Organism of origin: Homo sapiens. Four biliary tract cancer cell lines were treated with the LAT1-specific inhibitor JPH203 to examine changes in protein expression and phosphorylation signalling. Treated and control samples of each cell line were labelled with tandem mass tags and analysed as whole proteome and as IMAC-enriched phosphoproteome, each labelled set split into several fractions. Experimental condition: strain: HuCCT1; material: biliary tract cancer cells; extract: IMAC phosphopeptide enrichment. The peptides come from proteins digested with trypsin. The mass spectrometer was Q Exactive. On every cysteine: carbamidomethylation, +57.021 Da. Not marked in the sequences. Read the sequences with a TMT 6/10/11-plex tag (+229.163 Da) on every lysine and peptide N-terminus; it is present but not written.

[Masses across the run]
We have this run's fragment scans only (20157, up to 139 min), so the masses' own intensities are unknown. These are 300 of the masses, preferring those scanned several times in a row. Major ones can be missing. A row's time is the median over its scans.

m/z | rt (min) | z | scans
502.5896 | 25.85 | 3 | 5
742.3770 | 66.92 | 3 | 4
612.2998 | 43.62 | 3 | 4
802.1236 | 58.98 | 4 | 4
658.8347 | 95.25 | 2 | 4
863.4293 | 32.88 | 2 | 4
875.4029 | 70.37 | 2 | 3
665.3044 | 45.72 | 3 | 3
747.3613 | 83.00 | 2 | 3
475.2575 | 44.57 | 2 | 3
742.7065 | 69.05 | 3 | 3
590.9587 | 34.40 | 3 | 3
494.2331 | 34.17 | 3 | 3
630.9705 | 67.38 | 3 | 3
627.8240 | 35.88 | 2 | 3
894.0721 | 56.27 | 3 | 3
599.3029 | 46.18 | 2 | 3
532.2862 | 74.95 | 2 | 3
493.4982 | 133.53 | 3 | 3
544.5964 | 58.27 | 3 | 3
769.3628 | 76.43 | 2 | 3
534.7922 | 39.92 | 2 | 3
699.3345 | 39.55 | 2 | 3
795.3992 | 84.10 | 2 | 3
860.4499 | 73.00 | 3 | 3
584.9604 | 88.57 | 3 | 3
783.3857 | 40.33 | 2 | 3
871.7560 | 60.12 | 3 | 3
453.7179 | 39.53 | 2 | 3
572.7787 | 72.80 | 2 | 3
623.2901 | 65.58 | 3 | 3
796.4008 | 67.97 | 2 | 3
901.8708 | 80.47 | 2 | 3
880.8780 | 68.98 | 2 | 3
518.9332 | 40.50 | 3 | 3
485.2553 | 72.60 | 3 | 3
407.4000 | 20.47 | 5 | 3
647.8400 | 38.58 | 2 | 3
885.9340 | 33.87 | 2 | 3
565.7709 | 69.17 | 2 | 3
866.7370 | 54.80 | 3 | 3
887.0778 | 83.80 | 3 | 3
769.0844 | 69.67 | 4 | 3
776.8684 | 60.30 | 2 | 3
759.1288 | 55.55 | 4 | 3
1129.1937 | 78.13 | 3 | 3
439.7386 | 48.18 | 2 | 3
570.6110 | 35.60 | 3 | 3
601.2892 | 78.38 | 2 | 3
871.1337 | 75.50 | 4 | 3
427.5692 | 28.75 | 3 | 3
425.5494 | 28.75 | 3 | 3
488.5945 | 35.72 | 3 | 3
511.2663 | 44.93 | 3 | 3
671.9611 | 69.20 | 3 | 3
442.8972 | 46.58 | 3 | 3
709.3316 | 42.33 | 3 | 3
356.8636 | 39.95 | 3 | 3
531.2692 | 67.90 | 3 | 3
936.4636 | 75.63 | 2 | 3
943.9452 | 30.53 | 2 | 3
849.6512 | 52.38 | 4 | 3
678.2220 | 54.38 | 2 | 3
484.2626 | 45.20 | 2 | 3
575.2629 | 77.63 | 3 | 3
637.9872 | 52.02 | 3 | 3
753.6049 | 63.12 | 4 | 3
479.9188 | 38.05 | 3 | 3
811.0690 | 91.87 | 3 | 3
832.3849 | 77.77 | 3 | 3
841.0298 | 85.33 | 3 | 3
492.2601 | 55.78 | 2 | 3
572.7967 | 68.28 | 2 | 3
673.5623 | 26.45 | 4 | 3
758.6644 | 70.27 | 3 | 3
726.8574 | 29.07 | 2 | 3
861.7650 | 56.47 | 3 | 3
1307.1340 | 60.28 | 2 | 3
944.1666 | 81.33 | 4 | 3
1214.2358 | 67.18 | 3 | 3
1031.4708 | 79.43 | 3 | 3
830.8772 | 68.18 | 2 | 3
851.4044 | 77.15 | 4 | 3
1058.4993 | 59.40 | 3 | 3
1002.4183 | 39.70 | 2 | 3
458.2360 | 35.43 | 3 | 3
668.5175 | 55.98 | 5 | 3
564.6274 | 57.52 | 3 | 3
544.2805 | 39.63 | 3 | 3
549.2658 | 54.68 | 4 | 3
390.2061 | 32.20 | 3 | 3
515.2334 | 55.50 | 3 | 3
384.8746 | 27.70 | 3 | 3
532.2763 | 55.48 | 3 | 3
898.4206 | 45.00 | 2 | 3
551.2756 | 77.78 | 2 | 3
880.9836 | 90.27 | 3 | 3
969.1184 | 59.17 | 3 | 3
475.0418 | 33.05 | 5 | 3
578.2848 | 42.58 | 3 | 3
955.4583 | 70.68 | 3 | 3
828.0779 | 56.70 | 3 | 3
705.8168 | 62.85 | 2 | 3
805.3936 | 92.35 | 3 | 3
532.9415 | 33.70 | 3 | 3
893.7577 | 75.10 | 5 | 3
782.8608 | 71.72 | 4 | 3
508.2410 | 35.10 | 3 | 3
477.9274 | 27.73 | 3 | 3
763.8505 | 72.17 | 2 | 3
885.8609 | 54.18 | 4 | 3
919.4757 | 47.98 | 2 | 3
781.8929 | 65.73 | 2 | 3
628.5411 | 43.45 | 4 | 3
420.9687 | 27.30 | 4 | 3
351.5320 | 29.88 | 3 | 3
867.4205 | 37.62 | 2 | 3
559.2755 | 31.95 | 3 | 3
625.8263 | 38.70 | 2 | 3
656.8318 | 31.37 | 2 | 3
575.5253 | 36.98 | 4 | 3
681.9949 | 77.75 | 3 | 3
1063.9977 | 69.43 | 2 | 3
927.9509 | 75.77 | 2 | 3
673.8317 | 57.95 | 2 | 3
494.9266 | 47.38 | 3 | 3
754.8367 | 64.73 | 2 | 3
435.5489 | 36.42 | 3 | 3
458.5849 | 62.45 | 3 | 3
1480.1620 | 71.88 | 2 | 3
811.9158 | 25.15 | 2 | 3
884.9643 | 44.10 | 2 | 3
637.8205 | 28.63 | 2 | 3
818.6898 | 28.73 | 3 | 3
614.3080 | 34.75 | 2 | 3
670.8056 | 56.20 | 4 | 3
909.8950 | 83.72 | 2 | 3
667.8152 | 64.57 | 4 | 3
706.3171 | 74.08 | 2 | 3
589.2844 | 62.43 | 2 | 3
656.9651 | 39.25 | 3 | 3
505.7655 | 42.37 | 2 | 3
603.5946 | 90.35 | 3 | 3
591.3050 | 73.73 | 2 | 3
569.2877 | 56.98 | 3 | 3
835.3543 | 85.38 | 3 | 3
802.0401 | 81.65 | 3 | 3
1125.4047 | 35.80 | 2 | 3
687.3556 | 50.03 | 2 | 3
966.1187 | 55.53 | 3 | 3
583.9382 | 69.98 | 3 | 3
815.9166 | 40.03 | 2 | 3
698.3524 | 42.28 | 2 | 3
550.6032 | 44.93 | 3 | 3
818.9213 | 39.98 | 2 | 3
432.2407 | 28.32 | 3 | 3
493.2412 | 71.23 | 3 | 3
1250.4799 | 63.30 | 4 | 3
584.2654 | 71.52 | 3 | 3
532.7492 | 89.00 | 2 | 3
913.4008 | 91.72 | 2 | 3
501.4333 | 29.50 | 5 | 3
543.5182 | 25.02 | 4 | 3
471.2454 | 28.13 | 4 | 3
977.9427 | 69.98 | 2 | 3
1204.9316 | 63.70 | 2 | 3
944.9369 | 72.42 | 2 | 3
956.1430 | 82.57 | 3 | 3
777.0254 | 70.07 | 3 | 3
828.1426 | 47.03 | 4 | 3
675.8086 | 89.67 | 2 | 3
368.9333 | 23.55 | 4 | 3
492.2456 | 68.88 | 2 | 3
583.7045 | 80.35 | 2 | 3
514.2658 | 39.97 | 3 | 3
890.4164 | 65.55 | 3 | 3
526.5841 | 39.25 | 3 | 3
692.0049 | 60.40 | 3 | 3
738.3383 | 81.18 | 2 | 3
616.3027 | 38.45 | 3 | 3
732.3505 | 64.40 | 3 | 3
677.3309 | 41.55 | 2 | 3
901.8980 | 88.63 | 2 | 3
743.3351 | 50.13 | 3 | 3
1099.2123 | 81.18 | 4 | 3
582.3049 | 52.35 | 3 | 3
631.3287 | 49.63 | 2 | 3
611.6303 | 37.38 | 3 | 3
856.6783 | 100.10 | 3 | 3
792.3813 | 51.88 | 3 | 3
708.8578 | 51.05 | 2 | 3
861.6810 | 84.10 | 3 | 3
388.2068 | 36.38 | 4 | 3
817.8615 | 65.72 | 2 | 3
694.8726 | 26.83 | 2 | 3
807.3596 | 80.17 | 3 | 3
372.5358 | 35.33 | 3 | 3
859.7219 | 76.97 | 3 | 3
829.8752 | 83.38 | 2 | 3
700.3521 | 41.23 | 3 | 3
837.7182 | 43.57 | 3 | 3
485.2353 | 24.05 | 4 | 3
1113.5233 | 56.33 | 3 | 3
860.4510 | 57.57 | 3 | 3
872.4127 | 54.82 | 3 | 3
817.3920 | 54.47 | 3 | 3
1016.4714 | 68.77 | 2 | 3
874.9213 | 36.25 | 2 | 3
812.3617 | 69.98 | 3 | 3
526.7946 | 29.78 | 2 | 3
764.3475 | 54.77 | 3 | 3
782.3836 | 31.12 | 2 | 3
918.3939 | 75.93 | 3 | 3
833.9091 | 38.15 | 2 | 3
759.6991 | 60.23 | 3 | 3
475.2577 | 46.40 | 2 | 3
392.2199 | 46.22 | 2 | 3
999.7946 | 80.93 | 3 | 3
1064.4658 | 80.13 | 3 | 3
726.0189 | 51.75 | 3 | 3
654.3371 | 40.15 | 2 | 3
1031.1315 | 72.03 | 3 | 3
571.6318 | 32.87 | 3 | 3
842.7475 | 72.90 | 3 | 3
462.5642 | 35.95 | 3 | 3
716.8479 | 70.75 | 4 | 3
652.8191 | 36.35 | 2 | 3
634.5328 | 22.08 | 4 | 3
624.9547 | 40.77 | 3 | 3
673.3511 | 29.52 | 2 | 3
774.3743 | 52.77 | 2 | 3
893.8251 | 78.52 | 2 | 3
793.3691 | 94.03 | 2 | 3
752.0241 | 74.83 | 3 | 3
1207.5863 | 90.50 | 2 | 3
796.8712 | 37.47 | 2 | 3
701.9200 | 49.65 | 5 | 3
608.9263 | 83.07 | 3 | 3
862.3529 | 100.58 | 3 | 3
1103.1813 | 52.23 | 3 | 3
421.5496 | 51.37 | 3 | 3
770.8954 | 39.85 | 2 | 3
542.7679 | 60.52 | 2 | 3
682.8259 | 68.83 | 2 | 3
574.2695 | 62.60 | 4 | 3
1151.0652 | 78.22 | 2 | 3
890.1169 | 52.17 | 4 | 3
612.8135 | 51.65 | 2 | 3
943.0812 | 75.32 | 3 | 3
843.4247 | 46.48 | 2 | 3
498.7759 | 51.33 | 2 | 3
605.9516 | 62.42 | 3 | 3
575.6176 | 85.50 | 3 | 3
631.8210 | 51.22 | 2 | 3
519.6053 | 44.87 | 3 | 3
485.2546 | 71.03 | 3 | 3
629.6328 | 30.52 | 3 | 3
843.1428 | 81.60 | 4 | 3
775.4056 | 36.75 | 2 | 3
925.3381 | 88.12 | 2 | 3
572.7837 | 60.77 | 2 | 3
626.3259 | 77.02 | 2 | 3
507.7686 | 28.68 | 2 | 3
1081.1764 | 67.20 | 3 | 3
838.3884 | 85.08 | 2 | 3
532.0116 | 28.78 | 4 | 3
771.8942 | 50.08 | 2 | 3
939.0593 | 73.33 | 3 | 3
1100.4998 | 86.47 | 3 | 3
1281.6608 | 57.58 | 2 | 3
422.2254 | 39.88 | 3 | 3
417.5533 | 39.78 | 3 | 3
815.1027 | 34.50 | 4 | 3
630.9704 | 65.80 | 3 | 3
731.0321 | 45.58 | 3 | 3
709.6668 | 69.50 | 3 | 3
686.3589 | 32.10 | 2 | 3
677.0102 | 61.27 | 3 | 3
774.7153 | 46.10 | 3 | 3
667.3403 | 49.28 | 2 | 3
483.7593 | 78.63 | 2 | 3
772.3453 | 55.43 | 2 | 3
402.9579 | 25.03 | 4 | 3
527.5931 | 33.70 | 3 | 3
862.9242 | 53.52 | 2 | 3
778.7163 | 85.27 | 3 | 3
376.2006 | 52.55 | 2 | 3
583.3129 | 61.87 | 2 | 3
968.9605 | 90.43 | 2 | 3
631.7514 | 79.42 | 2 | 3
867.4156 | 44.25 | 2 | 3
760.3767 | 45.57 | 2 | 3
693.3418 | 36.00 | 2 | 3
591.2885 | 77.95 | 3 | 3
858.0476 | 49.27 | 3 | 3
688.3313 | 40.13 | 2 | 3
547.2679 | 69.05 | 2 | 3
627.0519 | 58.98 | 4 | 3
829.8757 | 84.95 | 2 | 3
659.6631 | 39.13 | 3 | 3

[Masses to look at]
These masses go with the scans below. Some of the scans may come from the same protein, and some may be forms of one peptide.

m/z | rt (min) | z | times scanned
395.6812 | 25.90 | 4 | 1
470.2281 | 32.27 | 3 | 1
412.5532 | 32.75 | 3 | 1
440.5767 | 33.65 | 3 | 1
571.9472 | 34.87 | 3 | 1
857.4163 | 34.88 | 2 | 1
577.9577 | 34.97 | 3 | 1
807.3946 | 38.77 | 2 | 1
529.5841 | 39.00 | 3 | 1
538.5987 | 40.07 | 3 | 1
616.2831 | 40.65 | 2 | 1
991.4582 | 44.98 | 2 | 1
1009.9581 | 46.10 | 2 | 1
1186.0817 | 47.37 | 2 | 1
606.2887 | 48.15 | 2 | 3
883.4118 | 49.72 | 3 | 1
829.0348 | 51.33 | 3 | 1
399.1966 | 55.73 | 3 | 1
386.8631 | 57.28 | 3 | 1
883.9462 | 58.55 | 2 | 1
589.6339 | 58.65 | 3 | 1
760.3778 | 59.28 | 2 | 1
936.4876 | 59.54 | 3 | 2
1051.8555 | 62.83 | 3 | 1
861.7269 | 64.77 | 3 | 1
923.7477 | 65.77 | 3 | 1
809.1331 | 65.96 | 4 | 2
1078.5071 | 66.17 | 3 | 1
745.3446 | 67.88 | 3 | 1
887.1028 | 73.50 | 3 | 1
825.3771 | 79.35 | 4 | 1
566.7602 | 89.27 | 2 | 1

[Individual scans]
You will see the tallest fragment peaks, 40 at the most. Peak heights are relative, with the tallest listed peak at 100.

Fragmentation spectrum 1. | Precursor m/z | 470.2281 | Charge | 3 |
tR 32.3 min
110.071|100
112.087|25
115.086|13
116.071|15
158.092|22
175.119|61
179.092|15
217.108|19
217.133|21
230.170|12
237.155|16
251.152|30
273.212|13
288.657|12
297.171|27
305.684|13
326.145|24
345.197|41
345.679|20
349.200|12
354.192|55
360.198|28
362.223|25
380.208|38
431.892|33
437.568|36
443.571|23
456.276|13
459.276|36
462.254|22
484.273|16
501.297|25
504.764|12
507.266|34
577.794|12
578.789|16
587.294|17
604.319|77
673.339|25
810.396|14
Proposed peptide: DRHS(ph)PFGQR (0.99)
Protein: Zinc finger protein 608 (ZNF608, Q9ULD9)
Peak labels: immonium H (110.071), y5 (604.319), y1 (175.119), b4-H3PO4++ (354.192), b1 (345.197), parent-H3PO4+++ (437.568), y4 (507.266), b2++ (251.152), y3 (360.198), immonium R-NH3 (112.087), b2 (501.297), y6-H3PO4 (673.339), y1-NH3 (158.092), y5-NH3 (587.294), b2-NH3 (484.273), y7-H3PO4 (810.396), intact tag (230.170), b7-H3PO4++ (504.764)

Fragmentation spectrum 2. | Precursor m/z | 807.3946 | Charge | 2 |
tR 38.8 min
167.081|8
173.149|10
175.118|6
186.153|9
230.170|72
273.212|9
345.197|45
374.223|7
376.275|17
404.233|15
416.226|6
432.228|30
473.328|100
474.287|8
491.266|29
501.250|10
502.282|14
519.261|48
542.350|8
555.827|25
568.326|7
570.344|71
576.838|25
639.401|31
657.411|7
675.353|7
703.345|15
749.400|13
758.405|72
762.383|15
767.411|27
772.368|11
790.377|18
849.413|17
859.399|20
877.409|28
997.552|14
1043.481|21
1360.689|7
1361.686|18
Proposed peptide: DSSPSSSPS(ph)PK (0.95)
Protein: Rab11 family-interacting protein 1 (RAB11FIP1, Q6WKZ4)
Peak labels: y2 (473.328), intact tag (230.170), parent-H3PO4++ (758.405), b3 (519.261), b1 (345.197), y4-H3PO4 (639.401), b2 (432.228), a3 (491.266), b7 (877.409), b9-H3PO4 (1043.481), b7-H2O (859.399), b6 (790.377), a7 (849.413), y1 (376.275), b5 (703.345), a2 (404.233), a6 (762.383), y8-H3PO4 (997.552), b6-H2O (772.368), b3-H2O (501.250), y3-H3PO4 (542.350), a5 (675.353)

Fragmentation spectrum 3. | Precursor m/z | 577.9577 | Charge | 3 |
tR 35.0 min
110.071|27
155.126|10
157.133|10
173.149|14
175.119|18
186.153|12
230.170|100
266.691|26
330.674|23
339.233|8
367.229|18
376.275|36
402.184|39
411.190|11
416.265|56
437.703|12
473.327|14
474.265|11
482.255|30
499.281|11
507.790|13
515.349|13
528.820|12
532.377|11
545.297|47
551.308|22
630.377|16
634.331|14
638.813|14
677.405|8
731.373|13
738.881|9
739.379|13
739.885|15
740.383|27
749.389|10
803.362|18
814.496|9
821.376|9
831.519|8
Proposed peptide: T(ph)ADRWYREGLR (0.55)
Protein: DNA-directed DNA/RNA polymerase mu (POLM, Q9NP87), if the peptide is right
Peak labels: intact tag (230.170), parent-H3PO4+++ (545.297), y1 (175.119), y5 (630.377), b3-H3PO4 (499.281), y4 (474.265), b1 (411.190)

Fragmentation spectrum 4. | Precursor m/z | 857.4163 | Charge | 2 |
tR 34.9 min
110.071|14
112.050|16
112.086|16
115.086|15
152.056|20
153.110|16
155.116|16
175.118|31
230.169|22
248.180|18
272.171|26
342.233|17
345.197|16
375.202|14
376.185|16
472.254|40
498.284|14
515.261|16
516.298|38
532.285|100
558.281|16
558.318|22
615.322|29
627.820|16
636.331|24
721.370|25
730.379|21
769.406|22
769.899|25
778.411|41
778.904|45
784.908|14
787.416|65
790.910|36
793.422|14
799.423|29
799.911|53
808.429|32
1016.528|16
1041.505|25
Proposed peptide: DGRS(ph)ATREPPYR (0.45) / DGRSAT(ph)REPPYR (0.45)
Protein: Matrin-3 (MATR3, P43243)
Peak labels for the leading candidate: y4 (532.285), parent-H3PO4++ (808.429), y1 (175.118), b6-H3PO4 (799.423), b11-H3PO4++ (721.370), y11-H3PO4++ (636.331), b3 (558.318), intact tag (230.169), b1 (345.197), immonium R-NH3 (112.086), y4-NH3 (515.261)

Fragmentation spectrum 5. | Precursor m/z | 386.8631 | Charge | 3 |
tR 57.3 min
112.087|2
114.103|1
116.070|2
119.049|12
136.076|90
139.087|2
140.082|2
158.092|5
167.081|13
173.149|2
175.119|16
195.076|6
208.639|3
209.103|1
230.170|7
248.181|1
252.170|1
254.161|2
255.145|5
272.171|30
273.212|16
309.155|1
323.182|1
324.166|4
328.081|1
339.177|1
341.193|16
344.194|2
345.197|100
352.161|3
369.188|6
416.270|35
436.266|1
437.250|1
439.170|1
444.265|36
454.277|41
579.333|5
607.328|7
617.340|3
Proposed peptide: DVYLS(ph)PR (0.98)
Protein: RNA-binding motif protein, X chromosome (RBMX, P38159) (or a close relative)
Peak labels: b1 (345.197), immonium Y (136.076), y4-H3PO4 (454.277), b2 (444.265), a2 (416.270), y2 (272.171), y1 (175.119), y3-H3PO4 (341.193), b3 (607.328), intact tag (230.170), a3 (579.333), y2-NH3 (255.145), y1-NH3 (158.092), y5-H3PO4 (617.340), immonium R-NH3 (112.087), y2-H2O (254.161), y3 (439.170)

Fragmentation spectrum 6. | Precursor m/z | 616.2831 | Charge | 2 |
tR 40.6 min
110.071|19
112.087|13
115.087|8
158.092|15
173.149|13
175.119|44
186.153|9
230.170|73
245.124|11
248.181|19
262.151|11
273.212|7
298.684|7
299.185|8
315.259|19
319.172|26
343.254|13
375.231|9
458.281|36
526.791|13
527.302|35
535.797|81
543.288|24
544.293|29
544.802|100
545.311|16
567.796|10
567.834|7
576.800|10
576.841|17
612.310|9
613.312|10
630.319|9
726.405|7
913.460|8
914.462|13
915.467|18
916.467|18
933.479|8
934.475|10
Proposed peptide: LDS(ph)PTM(ox)SR (0.65) / LDSPT(ph)M(ox)SR (0.35)
Protein: Sodium/hydrogen exchanger 1 (SLC9A1, P19634)
Peak labels for the leading candidate: intact tag (230.170), y1 (175.119), b2 (458.281), b3-H3PO4 (527.302), y5-CH4SO (543.288), a1 (315.259), y1-NH3 (158.092), b1 (343.254), immonium R-NH3 (112.087), y2-NH3 (245.124), y2 (262.151)

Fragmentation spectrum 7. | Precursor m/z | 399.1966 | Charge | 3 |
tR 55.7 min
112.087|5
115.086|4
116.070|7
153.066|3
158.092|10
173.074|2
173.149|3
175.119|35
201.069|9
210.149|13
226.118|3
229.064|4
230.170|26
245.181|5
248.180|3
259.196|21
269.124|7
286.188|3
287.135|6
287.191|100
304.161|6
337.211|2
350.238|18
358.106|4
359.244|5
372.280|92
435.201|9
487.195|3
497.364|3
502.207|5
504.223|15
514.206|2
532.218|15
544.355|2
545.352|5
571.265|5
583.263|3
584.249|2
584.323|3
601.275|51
Proposed peptide: GLPPS(ph)MER (0.99)
Protein: RNA-binding motif protein, X chromosome (RBMX, P38159)
Peak labels: b1 (287.191), a2 (372.280), y5-H3PO4 (601.275), y1 (175.119), intact tag (230.170), a1 (259.196), y4-H3PO4 (504.223), y1-NH3 (158.092), y3 (435.201), y2 (304.161), y2-NH3 (287.135), immonium R-NH3 (112.087)

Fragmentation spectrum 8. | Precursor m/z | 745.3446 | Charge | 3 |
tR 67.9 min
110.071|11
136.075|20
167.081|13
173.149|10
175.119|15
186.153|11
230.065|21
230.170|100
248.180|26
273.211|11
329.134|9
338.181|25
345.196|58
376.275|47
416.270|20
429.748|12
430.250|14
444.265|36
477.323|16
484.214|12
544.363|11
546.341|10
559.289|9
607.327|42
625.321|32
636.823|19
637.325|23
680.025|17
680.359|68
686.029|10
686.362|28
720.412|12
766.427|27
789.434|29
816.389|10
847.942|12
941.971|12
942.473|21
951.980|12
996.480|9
Compared with scan 5, this peptide measures about 1075.44 Da heavier. The peaks in common include scan 5's b1, b2 and b3.
Proposed peptide: DVYLS(ph)PRDDGYS(ph)TK (0.95)
Protein: RNA-binding motif protein, X chromosome (RBMX, P38159) (or a close relative)
Peak labels: intact tag (230.170), b1 (345.196), y1 (376.275), b3 (607.327), b2 (444.265), y9-H3PO4++ (625.321), b5-H3PO4 (789.434), y5-H3PO4 (766.427), b9-H3PO4++ isotope (637.325), immonium Y (136.075), a2 (416.270), b9-H3PO4++ (636.823), y2 (477.323), PRDD internal (484.214), b4 (720.412), y3-H3PO4 (546.341), y7-H3PO4 (996.480)

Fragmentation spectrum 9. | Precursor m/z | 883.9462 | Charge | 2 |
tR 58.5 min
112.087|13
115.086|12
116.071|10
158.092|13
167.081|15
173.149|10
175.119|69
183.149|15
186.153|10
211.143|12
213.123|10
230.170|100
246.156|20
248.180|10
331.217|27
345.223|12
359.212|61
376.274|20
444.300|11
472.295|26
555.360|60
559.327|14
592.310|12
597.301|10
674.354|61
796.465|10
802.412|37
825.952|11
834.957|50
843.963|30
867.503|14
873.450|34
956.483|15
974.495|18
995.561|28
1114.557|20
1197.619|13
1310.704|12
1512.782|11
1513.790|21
Proposed peptide: ELSDQATAS(ph)PIVAR (0.99)
Protein: WD repeat-containing protein 44 (WDR44, Q5JSH3)
Peak labels: intact tag (230.170), y1 (175.119), b4 (674.354), b1 (359.212), y5 (555.360), parent-H3PO4++ (834.957), b5 (802.412), b6 (873.450), y10-H3PO4 (995.561), a1 (331.217), b2 (472.295), b9-H3PO4 (1114.557), y2 (246.156), b7 (974.495), b7-H2O (956.483), PI-CO internal (183.149), b3 (559.327), y9-H3PO4 (867.503), immonium R-NH3 (112.087), y1-NH3 (158.092), y12-H3PO4 (1197.619), y13-H3PO4 (1310.704), y3 (345.223), PI internal (211.143), a2 (444.300), y8-H3PO4 (796.465)

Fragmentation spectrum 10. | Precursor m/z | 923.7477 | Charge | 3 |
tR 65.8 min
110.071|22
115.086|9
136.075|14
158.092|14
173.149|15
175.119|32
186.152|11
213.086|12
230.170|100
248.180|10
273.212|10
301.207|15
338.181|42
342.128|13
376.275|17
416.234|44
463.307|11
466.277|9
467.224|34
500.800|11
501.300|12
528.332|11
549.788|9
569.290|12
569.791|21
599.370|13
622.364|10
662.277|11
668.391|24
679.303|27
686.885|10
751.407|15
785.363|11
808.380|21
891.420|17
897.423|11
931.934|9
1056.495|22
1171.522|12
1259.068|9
Proposed peptide: ADGQS(ph)DENKDDYTIPDEYR (0.99)
Protein: Matrin-3 (MATR3, P43243)
Peak labels: intact tag (230.170), b2 (416.234), y2 (338.181), y3 (467.224), y1 (175.119), y5 (679.303), y8 (1056.495), b11-H3PO4++ (808.380), b1 (301.207), immonium Y (136.075), y1-NH3 (158.092), PDE internal (342.128), y9 (1171.522), PD internal (213.086), b6-H3PO4 (785.363), y5-NH3 (662.277), a1 (273.212)

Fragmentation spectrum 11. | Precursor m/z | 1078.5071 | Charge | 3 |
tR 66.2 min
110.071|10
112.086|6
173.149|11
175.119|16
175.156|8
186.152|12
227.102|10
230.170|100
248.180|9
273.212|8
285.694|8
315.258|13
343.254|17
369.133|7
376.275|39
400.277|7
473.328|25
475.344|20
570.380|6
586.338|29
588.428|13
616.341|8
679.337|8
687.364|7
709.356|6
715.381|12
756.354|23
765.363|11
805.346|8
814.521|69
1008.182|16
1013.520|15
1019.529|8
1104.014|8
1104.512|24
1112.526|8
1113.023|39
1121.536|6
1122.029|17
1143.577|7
Proposed peptide: LGADES(ph)EEEGRRGSLS(ph)NAGDPEIVK (0.40) / LGADES(ph)EEEGRRGS(ph)LSNAGDPEIVK (0.40) / LGADESEEEGRRGS(ph)LS(ph)NAGDPEIVK (0.10)
Protein: Nardilysin (NRDC, O43847)
Peak labels for the leading candidate: intact tag (230.170), y5 (814.521), y1 (376.275), b4 (586.338), y2 (475.344), b1 (343.254), a1 (315.258), y3 (588.428), b5 (715.381), b2 (400.277), immonium R-NH3 (112.086)

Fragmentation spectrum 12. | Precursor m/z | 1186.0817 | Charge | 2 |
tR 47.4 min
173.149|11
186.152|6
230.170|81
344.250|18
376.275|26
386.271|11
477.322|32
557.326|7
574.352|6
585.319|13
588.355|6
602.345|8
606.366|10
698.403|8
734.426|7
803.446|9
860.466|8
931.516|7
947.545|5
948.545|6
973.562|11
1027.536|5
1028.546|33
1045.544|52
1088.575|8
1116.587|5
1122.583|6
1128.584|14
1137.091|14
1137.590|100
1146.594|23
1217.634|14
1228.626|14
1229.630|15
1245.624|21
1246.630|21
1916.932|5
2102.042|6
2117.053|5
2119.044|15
Proposed peptide: RSELSQDAEPAGS(ph)QETK (0.99)
Protein: U3 small nucleolar RNA-associated protein 14 homolog A (UTP14A, Q9BVJ6)
Peak labels: intact tag (230.170), b7 (1045.544), y2 (477.322), y1 (376.275), b9 isotope (1246.630), b9 (1245.624), y10-H3PO4 isotope (1229.630), y10-H3PO4 (1228.626), parent-H3PO4++ (1137.091), a9 (1217.634), b3-NH3 (585.319), b1 (386.271), y3 (606.366), y5-H3PO4 (803.446), b4-NH3 (698.403), b3 (602.345), y6-H3PO4 (860.466), y4 (734.426), y3-H2O (588.355), a3 (574.352), b8 (1116.587), b7-H2O (1027.536)

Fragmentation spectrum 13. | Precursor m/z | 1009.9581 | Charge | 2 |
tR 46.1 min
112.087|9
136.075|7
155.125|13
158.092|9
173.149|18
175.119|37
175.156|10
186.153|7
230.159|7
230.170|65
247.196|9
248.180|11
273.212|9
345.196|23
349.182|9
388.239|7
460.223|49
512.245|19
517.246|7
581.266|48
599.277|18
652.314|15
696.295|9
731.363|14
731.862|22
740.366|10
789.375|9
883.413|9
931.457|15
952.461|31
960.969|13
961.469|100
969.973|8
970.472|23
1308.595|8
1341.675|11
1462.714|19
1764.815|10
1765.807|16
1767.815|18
Proposed peptide: DDGYSTKDS(ph)YSSR (0.45) / DDGYS(ph)TKDSYSSR (0.30) / DDGYST(ph)KDSYSSR (0.25)
Protein: RNA-binding motif protein, X chromosome (RBMX, P38159) (or a close relative)
Peak labels for the leading candidate: intact tag (230.170), b2 (460.223), y5-H3PO4 (581.266), y1 (175.119), b1 (345.196), y11-H3PO4++ isotope (731.862), y4 (512.245), y11-H3PO4++ (731.363), parent-H3PO4++ (960.969), y6-H3PO4 (696.295), immonium R-NH3 (112.087), y3 (349.182), y1-NH3 (158.092), b3 (517.246), immonium Y (136.075)

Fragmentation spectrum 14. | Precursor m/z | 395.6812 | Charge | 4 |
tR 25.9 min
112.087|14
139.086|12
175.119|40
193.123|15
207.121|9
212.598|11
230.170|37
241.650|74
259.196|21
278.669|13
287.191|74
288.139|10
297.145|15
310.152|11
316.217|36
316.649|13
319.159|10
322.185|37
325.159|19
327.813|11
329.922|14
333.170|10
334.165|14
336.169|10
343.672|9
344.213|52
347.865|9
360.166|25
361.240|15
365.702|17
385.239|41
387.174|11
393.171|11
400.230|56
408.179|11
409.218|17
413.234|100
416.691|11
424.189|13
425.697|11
Proposed peptide: DSY(ph)SSSSRGAPR picked at isotope +1 (0.40) / DSYS(ph)SSSRGAPR picked at isotope +1 (0.15) / DS(ph)YSSSSRGAPR picked at isotope +1 (0.15)
Protein: RNA-binding motif protein, X chromosome (RBMX, P38159) (or a close relative), if the peptide is right
Peak labels for the leading candidate: y4 (400.230), y1 (175.119), y6++ (322.185), intact tag (230.170), y7++ (365.702), y8++ (409.218), immonium R-NH3 (112.087), y5++ (278.669)

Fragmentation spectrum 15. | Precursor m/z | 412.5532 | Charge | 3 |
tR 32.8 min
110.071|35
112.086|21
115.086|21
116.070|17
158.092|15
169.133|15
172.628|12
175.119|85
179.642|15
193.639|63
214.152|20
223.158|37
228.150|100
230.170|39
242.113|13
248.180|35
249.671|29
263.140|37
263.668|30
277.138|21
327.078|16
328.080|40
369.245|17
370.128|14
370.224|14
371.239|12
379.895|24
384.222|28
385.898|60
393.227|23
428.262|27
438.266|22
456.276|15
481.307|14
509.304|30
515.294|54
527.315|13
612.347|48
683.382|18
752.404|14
Proposed peptide: RS(ph)APSGPVR (0.99)
Protein: RNA-binding motif protein, X chromosome (RBMX, P38159)
Peak labels: b2-H3PO4++ (228.150), y1 (175.119), b1++ (193.639), y5 (515.294), y6 (612.347), intact tag (230.170), b3-H3PO4++ (263.668), b6-H3PO4++ (384.222), y4 (428.262), parent-H3PO4+++ (379.895), b2++ (277.138), immonium R-NH3 (112.086), y7 (683.382), y1-NH3 (158.092), y8-H3PO4 (752.404), PSG internal (242.113), y3 (371.239)

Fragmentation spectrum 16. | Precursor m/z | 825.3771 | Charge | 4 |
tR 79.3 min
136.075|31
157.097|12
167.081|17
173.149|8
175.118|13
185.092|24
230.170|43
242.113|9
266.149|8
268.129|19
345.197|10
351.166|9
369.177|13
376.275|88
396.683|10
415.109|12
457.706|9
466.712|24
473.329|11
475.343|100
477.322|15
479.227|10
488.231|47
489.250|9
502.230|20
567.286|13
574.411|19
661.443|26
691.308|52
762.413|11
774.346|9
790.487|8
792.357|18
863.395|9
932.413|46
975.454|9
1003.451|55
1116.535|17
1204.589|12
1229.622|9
Proposed peptide: DSGSDTAS(ph)AIIPSTT(ph)PSVDSDDESVVK (0.35) / DSGSDTAS(ph)AIIPSTTPSVDS(ph)DDESVVK (0.30) / DSGSDTAS(ph)AIIPS(ph)TTPSVDSDDESVVK (0.15) / DSGSDTAS(ph)AIIPSTTPS(ph)VDSDDESVVK (0.10)
Protein: Rab11 family-interacting protein 1 (RAB11FIP1, Q6WKZ4)
Peak labels for the leading candidate: y2 (475.343), y1 (376.275), b9-H3PO4 (1003.451), b5 (691.308), b8-H3PO4 (932.413), intact tag (230.170), y4 (661.443), PS internal (185.092), y3 (574.411), b6 (792.357), PS-H2O internal (167.081), b10-H3PO4 (1116.535), y9-H2O (1204.589), PS-CO internal (157.097), b1 (345.197), b6-H2O (774.346), b7 (863.395), b3 (489.250), b11-H3PO4 (1229.622), y5 (790.487)

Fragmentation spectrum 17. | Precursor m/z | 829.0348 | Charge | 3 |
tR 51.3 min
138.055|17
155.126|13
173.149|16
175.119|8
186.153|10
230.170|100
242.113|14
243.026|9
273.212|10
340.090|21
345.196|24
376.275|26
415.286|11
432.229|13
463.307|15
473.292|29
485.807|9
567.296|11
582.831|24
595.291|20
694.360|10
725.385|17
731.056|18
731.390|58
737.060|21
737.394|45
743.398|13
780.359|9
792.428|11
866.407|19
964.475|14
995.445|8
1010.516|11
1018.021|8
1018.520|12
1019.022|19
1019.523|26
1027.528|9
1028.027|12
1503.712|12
Proposed peptide: ARESS(ph)DS(ph)EEEY(ph)KK (0.15) / ARES(ph)S(ph)DSEEEY(ph)KK (0.10) / ARES(ph)S(ph)DS(ph)EEEYKK (0.10) / ARES(ph)SDS(ph)EEEY(ph)KK (0.05)
Protein: Histone-lysine N-methyltransferase SETD2 (SETD2, Q9BYW2), if the peptide is right
Peak labels for the leading candidate: intact tag (230.170), y1 (376.275), a1 (273.212)

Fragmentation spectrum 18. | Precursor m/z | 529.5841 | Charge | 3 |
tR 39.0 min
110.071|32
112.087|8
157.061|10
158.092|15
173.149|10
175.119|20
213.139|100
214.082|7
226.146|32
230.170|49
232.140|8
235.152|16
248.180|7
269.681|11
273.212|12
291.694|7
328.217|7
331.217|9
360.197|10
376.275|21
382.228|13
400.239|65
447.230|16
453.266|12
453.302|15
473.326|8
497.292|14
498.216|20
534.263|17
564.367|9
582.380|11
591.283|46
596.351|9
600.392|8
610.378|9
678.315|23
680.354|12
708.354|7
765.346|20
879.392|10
Proposed peptide: TS(ph)PLNSSGSSQGR (0.98)
Protein: Poly(A) polymerase alpha (PAPOLA, P51003)
Peak labels: b2-H3PO4 (400.239), intact tag (230.170), y6 (591.283), y7 (678.315), y1 (175.119), y8 (765.346), b2 (498.216), y5 (534.263), y4 (447.230), y1-NH3 (158.092), b3-H3PO4 (497.292), a4 (680.354), y9 (879.392), y3 (360.197), b1 (331.217), b4-H3PO4 (610.378), y2 (232.140), immonium R-NH3 (112.087), b4 (708.354)

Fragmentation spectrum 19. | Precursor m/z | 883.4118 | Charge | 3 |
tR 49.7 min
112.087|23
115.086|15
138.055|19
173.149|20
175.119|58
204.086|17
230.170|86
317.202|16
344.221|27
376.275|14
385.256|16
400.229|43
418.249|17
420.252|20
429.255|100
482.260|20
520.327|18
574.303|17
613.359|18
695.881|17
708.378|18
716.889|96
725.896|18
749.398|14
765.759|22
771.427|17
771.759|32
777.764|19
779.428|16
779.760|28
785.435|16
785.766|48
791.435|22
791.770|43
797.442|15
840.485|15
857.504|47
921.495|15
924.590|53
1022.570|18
Proposed peptide: STLRST(ph)PLASPS(ph)PSPGRS(ph)PQR (0.25) / STLRST(ph)PLAS(ph)PSPSPGRS(ph)PQR (0.20) / STLRST(ph)PLASPSPS(ph)PGRS(ph)PQR (0.15) / STLRST(ph)PLASPS(ph)PS(ph)PGRSPQR (0.10)
Protein: Protein ELYS (AHCTF1, Q8WYP5), if the peptide is right
Peak labels for the leading candidate: b6-H3PO4++ (429.255), intact tag (230.170), y1 (175.119), b6-H3PO4 (857.504), y3 (400.229), b4++ (344.221), immonium R-NH3 (112.087), y9-H3PO4++ (482.260), b10-H3PO4++ (613.359), b8-H2O++ (574.303), b2 (418.249), y7-H3PO4 (779.428), b1 (317.202)

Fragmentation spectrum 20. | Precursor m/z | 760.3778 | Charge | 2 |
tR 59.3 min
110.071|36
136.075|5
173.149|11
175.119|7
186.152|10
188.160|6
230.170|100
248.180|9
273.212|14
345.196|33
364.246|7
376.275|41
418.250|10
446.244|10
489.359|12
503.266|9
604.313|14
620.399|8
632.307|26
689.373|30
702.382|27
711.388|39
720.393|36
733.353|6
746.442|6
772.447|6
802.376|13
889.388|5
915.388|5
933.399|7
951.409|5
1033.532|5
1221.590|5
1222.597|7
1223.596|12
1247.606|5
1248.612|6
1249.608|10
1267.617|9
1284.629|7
Proposed peptide: DTGETS(ph)MLK (0.95)
Protein: STEAP1 protein (STEAP1, Q9UHE8) (or a close relative)
Peak labels: intact tag (230.170), y1 (376.275), parent-H3PO4++ (711.388), b1 (345.196), b4 (632.307), a4 (604.313), b6-H3PO4 (802.376), y2 (489.359), b2 (446.244), a2 (418.250), b3 (503.266), y3 (620.399), b5 (733.353)

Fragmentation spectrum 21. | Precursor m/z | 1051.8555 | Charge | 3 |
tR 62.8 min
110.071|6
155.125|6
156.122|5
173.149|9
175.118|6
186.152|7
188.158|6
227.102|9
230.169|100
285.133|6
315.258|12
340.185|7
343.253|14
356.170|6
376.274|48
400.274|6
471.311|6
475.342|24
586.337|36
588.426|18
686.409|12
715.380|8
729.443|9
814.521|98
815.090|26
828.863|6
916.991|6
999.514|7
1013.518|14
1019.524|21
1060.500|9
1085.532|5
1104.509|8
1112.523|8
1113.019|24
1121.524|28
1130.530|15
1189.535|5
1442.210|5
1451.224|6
Proposed peptide: LGADESEEEGRRGSLS(ph)NAGDPEIVK (0.55) / LGADESEEEGRRGS(ph)LSNAGDPEIVK (0.40)
Protein: Nardilysin (NRDC, O43847)
Peak labels for the leading candidate: intact tag (230.169), y5 (814.521), y1 (376.274), b4 (586.337), b20-H3PO4++ (1121.524), y2 (475.342), y3 (588.426), b1 (343.253), a1 (315.258), PE internal (227.102), b8 (1060.500), b5 (715.380), PEI internal (340.185), b3 (471.311), b2 (400.274), b9 (1189.535)

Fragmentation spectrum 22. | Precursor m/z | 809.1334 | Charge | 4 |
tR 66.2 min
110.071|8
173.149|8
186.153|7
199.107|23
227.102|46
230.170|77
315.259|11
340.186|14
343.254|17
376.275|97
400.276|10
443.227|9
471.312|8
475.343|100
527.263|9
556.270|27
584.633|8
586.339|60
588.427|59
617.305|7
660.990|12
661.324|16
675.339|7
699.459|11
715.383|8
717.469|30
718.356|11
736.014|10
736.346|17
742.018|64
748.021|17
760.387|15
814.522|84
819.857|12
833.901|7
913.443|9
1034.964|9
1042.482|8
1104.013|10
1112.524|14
Proposed peptide: LGADES(ph)EEEGRRGS(ph)LSNAGDPEIVK (0.50) / LGADES(ph)EEEGRRGSLS(ph)NAGDPEIVK (0.45)
Protein: Nardilysin (NRDC, O43847)
Peak labels for the leading candidate: y2 (475.343), y1 (376.275), y5 (814.522), intact tag (230.170), b4 (586.339), y3 (588.427), PE internal (227.102), y4 (717.469), PE-CO internal (199.107), b1 (343.254), PEI internal (340.186), a1 (315.259), y4-H2O (699.459), b2 (400.276), b7-H3PO4 (913.443), b3 (471.312), b8-H3PO4 (1042.482), b5 (715.383), y14+++ (584.633)

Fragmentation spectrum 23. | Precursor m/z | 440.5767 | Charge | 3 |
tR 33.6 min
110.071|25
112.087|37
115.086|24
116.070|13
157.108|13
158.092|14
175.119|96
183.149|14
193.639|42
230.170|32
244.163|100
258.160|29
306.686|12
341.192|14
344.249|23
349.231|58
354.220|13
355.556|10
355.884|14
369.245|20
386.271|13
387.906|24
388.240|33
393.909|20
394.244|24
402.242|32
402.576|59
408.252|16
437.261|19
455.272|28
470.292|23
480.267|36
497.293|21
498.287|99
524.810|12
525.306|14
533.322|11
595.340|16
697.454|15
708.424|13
Proposed peptide: REPLPS(ph)RR (0.99)
Protein: RNA-binding motif protein, X chromosome (RBMX, P38159) (or a close relative)
Peak labels: b2-NH3 (498.287), y1 (175.119), b1++ (193.639), immonium R-NH3 (112.087), intact tag (230.170), b2++ (258.160), b3-NH3 (595.340), y1-NH3 (158.092), b4-NH3 (708.424), y1-H2O (157.108), b1 (386.271), b4-H2O++ (354.220), b3++ (306.686)

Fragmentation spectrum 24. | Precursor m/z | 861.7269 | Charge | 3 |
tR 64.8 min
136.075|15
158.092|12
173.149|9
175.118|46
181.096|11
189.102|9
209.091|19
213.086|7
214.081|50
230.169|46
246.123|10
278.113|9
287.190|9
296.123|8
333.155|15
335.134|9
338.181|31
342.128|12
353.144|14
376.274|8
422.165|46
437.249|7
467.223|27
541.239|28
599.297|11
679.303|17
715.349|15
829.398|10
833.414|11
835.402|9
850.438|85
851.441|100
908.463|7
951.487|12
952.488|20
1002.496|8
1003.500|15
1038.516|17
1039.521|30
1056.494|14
Compared with scan 10, this peptide measures about 186.06 Da lighter. Shared peaks include that scan's y1, y2, y3, y5 and y8.
Proposed peptide: GQS(ph)DENKDDYTIPDEYR (0.85)
Protein: Matrin-3 (MATR3, P43243)
Peak labels: intact tag (230.169), y1 (175.118), y2 (338.181), y3 (467.223), y5 (679.303), immonium Y (136.075), b9-H3PO4++ (715.349), y8 (1056.494), PDE internal (342.128), y1-NH3 (158.092), b4-H3PO4 (599.297), b1 (287.190)

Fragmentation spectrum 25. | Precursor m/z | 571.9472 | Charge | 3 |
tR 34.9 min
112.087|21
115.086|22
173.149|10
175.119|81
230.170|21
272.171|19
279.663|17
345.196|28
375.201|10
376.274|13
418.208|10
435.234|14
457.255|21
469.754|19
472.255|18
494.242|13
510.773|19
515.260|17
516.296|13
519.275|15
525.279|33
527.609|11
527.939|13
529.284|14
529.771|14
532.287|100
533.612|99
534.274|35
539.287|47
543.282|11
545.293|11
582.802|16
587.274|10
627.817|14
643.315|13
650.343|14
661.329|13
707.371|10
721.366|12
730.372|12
Proposed peptide: DGRS(ph)ATREPPYR (0.60) / DGRSAT(ph)REPPYR (0.40)
Protein: Matrin-3 (MATR3, P43243)
Peak labels for the leading candidate: y4 (532.287), y1 (175.119), parent-H3PO4+++ (539.287), b1 (345.196), intact tag (230.170), immonium R-NH3 (112.087), y4-NH3 (515.260), b3++ (279.663), y9-H3PO4++ (529.771), y3 (435.234), y5 (661.329), y5-H2O (643.315), b11-H3PO4++ (721.366), y3-NH3 (418.208)

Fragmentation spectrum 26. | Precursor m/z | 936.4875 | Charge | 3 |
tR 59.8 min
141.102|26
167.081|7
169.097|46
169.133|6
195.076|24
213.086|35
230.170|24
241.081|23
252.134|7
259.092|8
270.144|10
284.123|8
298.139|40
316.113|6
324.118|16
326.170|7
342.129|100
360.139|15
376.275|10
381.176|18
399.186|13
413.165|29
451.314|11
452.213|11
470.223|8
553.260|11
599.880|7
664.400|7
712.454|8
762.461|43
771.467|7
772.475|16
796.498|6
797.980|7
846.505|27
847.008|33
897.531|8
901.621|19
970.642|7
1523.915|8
Proposed peptide: SMNYCETPKYQLDTQLK picked at isotope +1 (0.35) / SMN(deam)YCETPKYQLDTQLK (0.15)
Protein: Nebulin (NEB, P20929), if the peptide is right
Peak labels for the leading candidate: y10++ isotope (847.008), y10++ (846.505), intact tag (230.170), y1 (376.275), y9++ (797.980)

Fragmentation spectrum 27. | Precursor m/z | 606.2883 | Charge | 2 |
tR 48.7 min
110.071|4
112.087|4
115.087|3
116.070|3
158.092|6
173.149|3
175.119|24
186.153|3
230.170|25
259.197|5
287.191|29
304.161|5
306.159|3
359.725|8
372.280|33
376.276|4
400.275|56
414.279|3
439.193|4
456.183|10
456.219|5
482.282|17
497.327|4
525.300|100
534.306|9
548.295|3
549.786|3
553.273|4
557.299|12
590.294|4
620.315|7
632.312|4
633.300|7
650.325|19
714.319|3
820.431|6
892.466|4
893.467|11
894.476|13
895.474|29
Relative to scan 7, this peptide measures about 15.99 Da heavier. Recurring here: scan 7's b1, y1 and y2.
Proposed peptide: GLPPS(ph)M(ox)ER (0.99)
Protein: RNA-binding motif protein, X chromosome (RBMX, P38159)
Peak labels: b2 (400.275), a2 (372.280), b1 (287.191), intact tag (230.170), y1 (175.119), parent-H3PO4++ (557.299), y1-NH3 (158.092), a1 (259.197), y2 (304.161), immonium R-NH3 (112.087), b3 (497.327), y6-H3PO4 (714.319)

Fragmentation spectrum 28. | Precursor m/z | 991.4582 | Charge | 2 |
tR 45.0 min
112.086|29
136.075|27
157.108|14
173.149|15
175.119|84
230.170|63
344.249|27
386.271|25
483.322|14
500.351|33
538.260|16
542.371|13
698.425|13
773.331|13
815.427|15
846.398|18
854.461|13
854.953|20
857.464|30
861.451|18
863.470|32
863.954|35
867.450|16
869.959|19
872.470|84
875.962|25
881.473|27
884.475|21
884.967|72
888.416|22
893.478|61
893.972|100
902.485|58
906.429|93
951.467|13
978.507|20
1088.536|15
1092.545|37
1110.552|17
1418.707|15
Proposed peptide: RRSS(ph)LS(ph)PPSSAYER (0.65) / RRS(ph)SLS(ph)PPSSAYER (0.25)
Protein: Histone-lysine N-methyltransferase SETD2 (SETD2, Q9BYW2)
Peak labels for the leading candidate: y8 (906.429), y1 (175.119), intact tag (230.170), immonium R-NH3 (112.086), immonium Y (136.075), b1 (386.271), y8-H2O (888.416), b6-H3PO4 (978.507), y4 (538.260), y10-H3PO4 (1088.536), y1-H2O (157.108), b4-H3PO4 (698.425), b2 (542.371)

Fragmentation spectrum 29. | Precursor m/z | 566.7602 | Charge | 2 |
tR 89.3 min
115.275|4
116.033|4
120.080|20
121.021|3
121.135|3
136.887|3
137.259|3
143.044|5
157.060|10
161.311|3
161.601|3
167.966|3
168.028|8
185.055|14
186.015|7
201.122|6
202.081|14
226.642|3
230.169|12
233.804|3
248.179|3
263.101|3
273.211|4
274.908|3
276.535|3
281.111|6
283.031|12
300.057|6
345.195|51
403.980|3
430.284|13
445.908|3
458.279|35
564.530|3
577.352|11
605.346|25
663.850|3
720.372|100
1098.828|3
Proposed peptide: DLFDLNS(ph) (0.99)
Protein: Nucleolar complex protein 2 homolog (NOC2L, Q9Y3T9)
Peak labels: b4 (720.372), b1 (345.195), b2 (458.279), b3 (605.346), immonium F (120.080), y2-H3PO4 (202.081), a2 (430.284), y2-NH3 (283.031), intact tag (230.169), a3 (577.352), y1 (186.015), y2 (300.057), FD internal (263.101)

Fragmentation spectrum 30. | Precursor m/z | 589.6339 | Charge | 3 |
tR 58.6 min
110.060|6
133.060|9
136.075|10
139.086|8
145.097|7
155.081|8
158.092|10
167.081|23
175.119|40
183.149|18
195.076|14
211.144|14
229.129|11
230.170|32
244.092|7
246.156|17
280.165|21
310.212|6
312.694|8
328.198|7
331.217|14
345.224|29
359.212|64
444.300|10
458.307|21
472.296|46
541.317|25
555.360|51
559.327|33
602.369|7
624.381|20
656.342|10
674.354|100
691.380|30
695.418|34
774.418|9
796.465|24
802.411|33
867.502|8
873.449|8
Same neutral mass as scan 9, at another charge and at about the same time. Shared peaks include scan 9's b3, b4, b5, b6, y1, y2, y3 and y5.
Proposed peptide: ELSDQATAS(ph)PIVAR (0.99)
Protein: WD repeat-containing protein 44 (WDR44, Q5JSH3)
Peak labels: b4 (674.354), b1 (359.212), y5 (555.360), b2 (472.296), y1 (175.119), y7-H3PO4 (695.418), b3 (559.327), b5 (802.411), intact tag (230.170), y3 (345.224), b3-H2O (541.317), y8-H3PO4 (796.465), y4 (458.307), y6-H3PO4 (624.381), PI-CO internal (183.149), y2 (246.156), PI internal (211.144), a1 (331.217), y2-NH3 (229.129), y1-NH3 (158.092), b4-H2O (656.342), a2 (444.300), a5 (774.418), y6-H3PO4++ (312.694), y9-H3PO4 (867.502), b6 (873.449), DQ internal (244.092), y3-NH3 (328.198), PIV internal (310.212)

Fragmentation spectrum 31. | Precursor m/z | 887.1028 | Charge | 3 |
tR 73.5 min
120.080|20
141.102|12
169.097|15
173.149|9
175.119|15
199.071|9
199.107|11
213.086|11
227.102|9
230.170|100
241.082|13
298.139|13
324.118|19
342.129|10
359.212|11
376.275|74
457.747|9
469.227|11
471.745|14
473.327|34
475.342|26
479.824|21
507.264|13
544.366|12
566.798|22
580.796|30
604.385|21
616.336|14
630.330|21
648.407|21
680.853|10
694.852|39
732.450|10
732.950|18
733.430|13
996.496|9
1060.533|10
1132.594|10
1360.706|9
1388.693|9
Proposed peptide: EGRPSGEAFVELES(ph)EEEVK (0.99)
Protein: Heterogeneous nuclear ribonucleoprotein H2 (HNRNPH2, P55795)
Peak labels: intact tag (230.170), y1 (376.275), b11++ (694.852), b9++ (580.796), y2 (475.342), y3 (604.385), b10++ (630.330), immonium F (120.080), b7++ (471.745), b8++ (507.264), y4 (733.430), b1 (359.212), y7-H3PO4 (1060.533), b11 (1388.693), b8-NH3 (996.496), a11 (1360.706)

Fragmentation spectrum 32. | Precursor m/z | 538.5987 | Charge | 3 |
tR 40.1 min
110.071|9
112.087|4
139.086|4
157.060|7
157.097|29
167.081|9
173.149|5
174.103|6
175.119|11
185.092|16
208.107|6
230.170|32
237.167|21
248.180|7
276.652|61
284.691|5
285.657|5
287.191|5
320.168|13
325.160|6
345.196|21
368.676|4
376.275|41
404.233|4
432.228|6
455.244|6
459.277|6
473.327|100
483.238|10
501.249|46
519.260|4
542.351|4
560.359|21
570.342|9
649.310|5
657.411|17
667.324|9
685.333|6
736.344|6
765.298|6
Proposed peptide: DSSPSSS(ph)PSPK (0.45) / DSS(ph)PSSSPSPK (0.30) / DSSPS(ph)SSPSPK (0.15) / DSSPSS(ph)SPSPK (0.05)
Protein: Rab11 family-interacting protein 1 (RAB11FIP1, Q6WKZ4)
Peak labels for the leading candidate: y2 (473.327), b3-H2O (501.249), y1 (376.275), intact tag (230.170), SP-CO internal (157.097), b1 (345.196), y3 (560.359), y2++ (237.167), y4 (657.411), SP internal (185.092), SP-H2O internal (167.081), b5-H2O (685.333), b2 (432.228), b3 (519.260), a2 (404.233), y3-H2O (542.351)

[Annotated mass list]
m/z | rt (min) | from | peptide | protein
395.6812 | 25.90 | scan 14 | DSY(ph)SSSSRGAPR picked at isotope +1 (only a guess) | RBMX (or a close relative), if the peptide is right
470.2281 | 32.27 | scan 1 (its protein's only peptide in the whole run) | DRHS(ph)PFGQR | ZNF608 (rests on one peptide)
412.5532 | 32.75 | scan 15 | RS(ph)APSGPVR | RBMX
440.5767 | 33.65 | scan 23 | REPLPS(ph)RR | RBMX (or a close relative)
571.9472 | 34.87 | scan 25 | DGRS(ph)ATREPPYR (site uncertain) | MATR3
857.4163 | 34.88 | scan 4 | DGRS(ph)ATREPPYR (site uncertain) | MATR3
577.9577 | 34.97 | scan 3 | T(ph)ADRWYREGLR (uncertain) | POLM, if the peptide is right
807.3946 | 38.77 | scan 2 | DSSPSSSPS(ph)PK | RAB11FIP1
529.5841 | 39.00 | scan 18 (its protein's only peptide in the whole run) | TS(ph)PLNSSGSSQGR | PAPOLA (rests on one peptide)
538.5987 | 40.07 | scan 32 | DSSPSSS(ph)PSPK (site uncertain) | RAB11FIP1
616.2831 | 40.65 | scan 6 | LDS(ph)PTM(ox)SR (site uncertain) | SLC9A1
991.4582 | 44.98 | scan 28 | RRSS(ph)LS(ph)PPSSAYER (site uncertain) | SETD2
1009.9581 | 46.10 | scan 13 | DDGYSTKDS(ph)YSSR (site uncertain) | RBMX (or a close relative)
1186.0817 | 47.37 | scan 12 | RSELSQDAEPAGS(ph)QETK | UTP14A
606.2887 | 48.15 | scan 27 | GLPPS(ph)M(ox)ER | RBMX
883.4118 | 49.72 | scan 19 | STLRST(ph)PLASPS(ph)PSPGRS(ph)PQR (only a guess) | AHCTF1, if the peptide is right
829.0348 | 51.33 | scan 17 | ARESS(ph)DS(ph)EEEY(ph)KK (only a guess) | SETD2, if the peptide is right
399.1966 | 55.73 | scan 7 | GLPPS(ph)MER | RBMX
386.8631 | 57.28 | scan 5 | DVYLS(ph)PR | RBMX (or a close relative)
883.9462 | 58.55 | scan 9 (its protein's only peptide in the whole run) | ELSDQATAS(ph)PIVAR | WDR44 (rests on one peptide)
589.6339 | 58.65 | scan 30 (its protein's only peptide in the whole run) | ELSDQATAS(ph)PIVAR | WDR44 (rests on one peptide)
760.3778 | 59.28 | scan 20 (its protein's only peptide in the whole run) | DTGETS(ph)MLK | STEAP1 (or a close relative) (rests on one peptide)
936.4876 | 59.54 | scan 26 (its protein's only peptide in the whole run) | SMNYCETPKYQLDTQLK picked at isotope +1 (only a guess) | NEB, if the peptide is right (rests on one peptide)
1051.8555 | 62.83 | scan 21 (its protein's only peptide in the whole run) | LGADESEEEGRRGSLS(ph)NAGDPEIVK (site uncertain) | NRDC (rests on one peptide)
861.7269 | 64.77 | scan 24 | GQS(ph)DENKDDYTIPDEYR | MATR3
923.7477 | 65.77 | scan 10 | ADGQS(ph)DENKDDYTIPDEYR | MATR3
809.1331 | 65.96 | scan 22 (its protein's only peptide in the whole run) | LGADES(ph)EEEGRRGS(ph)LSNAGDPEIVK (site uncertain) | NRDC (rests on one peptide)
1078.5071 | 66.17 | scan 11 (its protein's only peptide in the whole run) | LGADES(ph)EEEGRRGSLS(ph)NAGDPEIVK (site uncertain) | NRDC (rests on one peptide)
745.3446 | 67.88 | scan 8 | DVYLS(ph)PRDDGYS(ph)TK | RBMX (or a close relative)
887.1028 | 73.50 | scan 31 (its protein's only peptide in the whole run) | EGRPSGEAFVELES(ph)EEEVK | HNRNPH2 (rests on one peptide)
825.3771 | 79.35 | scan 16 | DSGSDTAS(ph)AIIPSTT(ph)PSVDSDDESVVK (site uncertain) | RAB11FIP1
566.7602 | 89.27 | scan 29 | DLFDLNS(ph) | NOC2L

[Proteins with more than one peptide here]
- Scans 2, 16 and 32: 2 peptides of Rab11 family-interacting protein 1 (RAB11FIP1, Q6WKZ4). These scans cover residues 183-209 and 337-347 of its 1283 residues.
- Scans 4, 10, 24 and 25: 3 peptides of Matrin-3 (MATR3, P43243). These scans cover residues 161-172 and 762-780 of its 847 residues.
- Scans 5, 7, 8, 13, 15, 23 and 27: 6 peptides of RNA-binding motif protein, X chromosome (RBMX, P38159). These scans cover residues 164-172, 196-223 and 348-355 of its 391 residues. 4 of the peptides could also come from a close relative. Scan 14 may belong here too.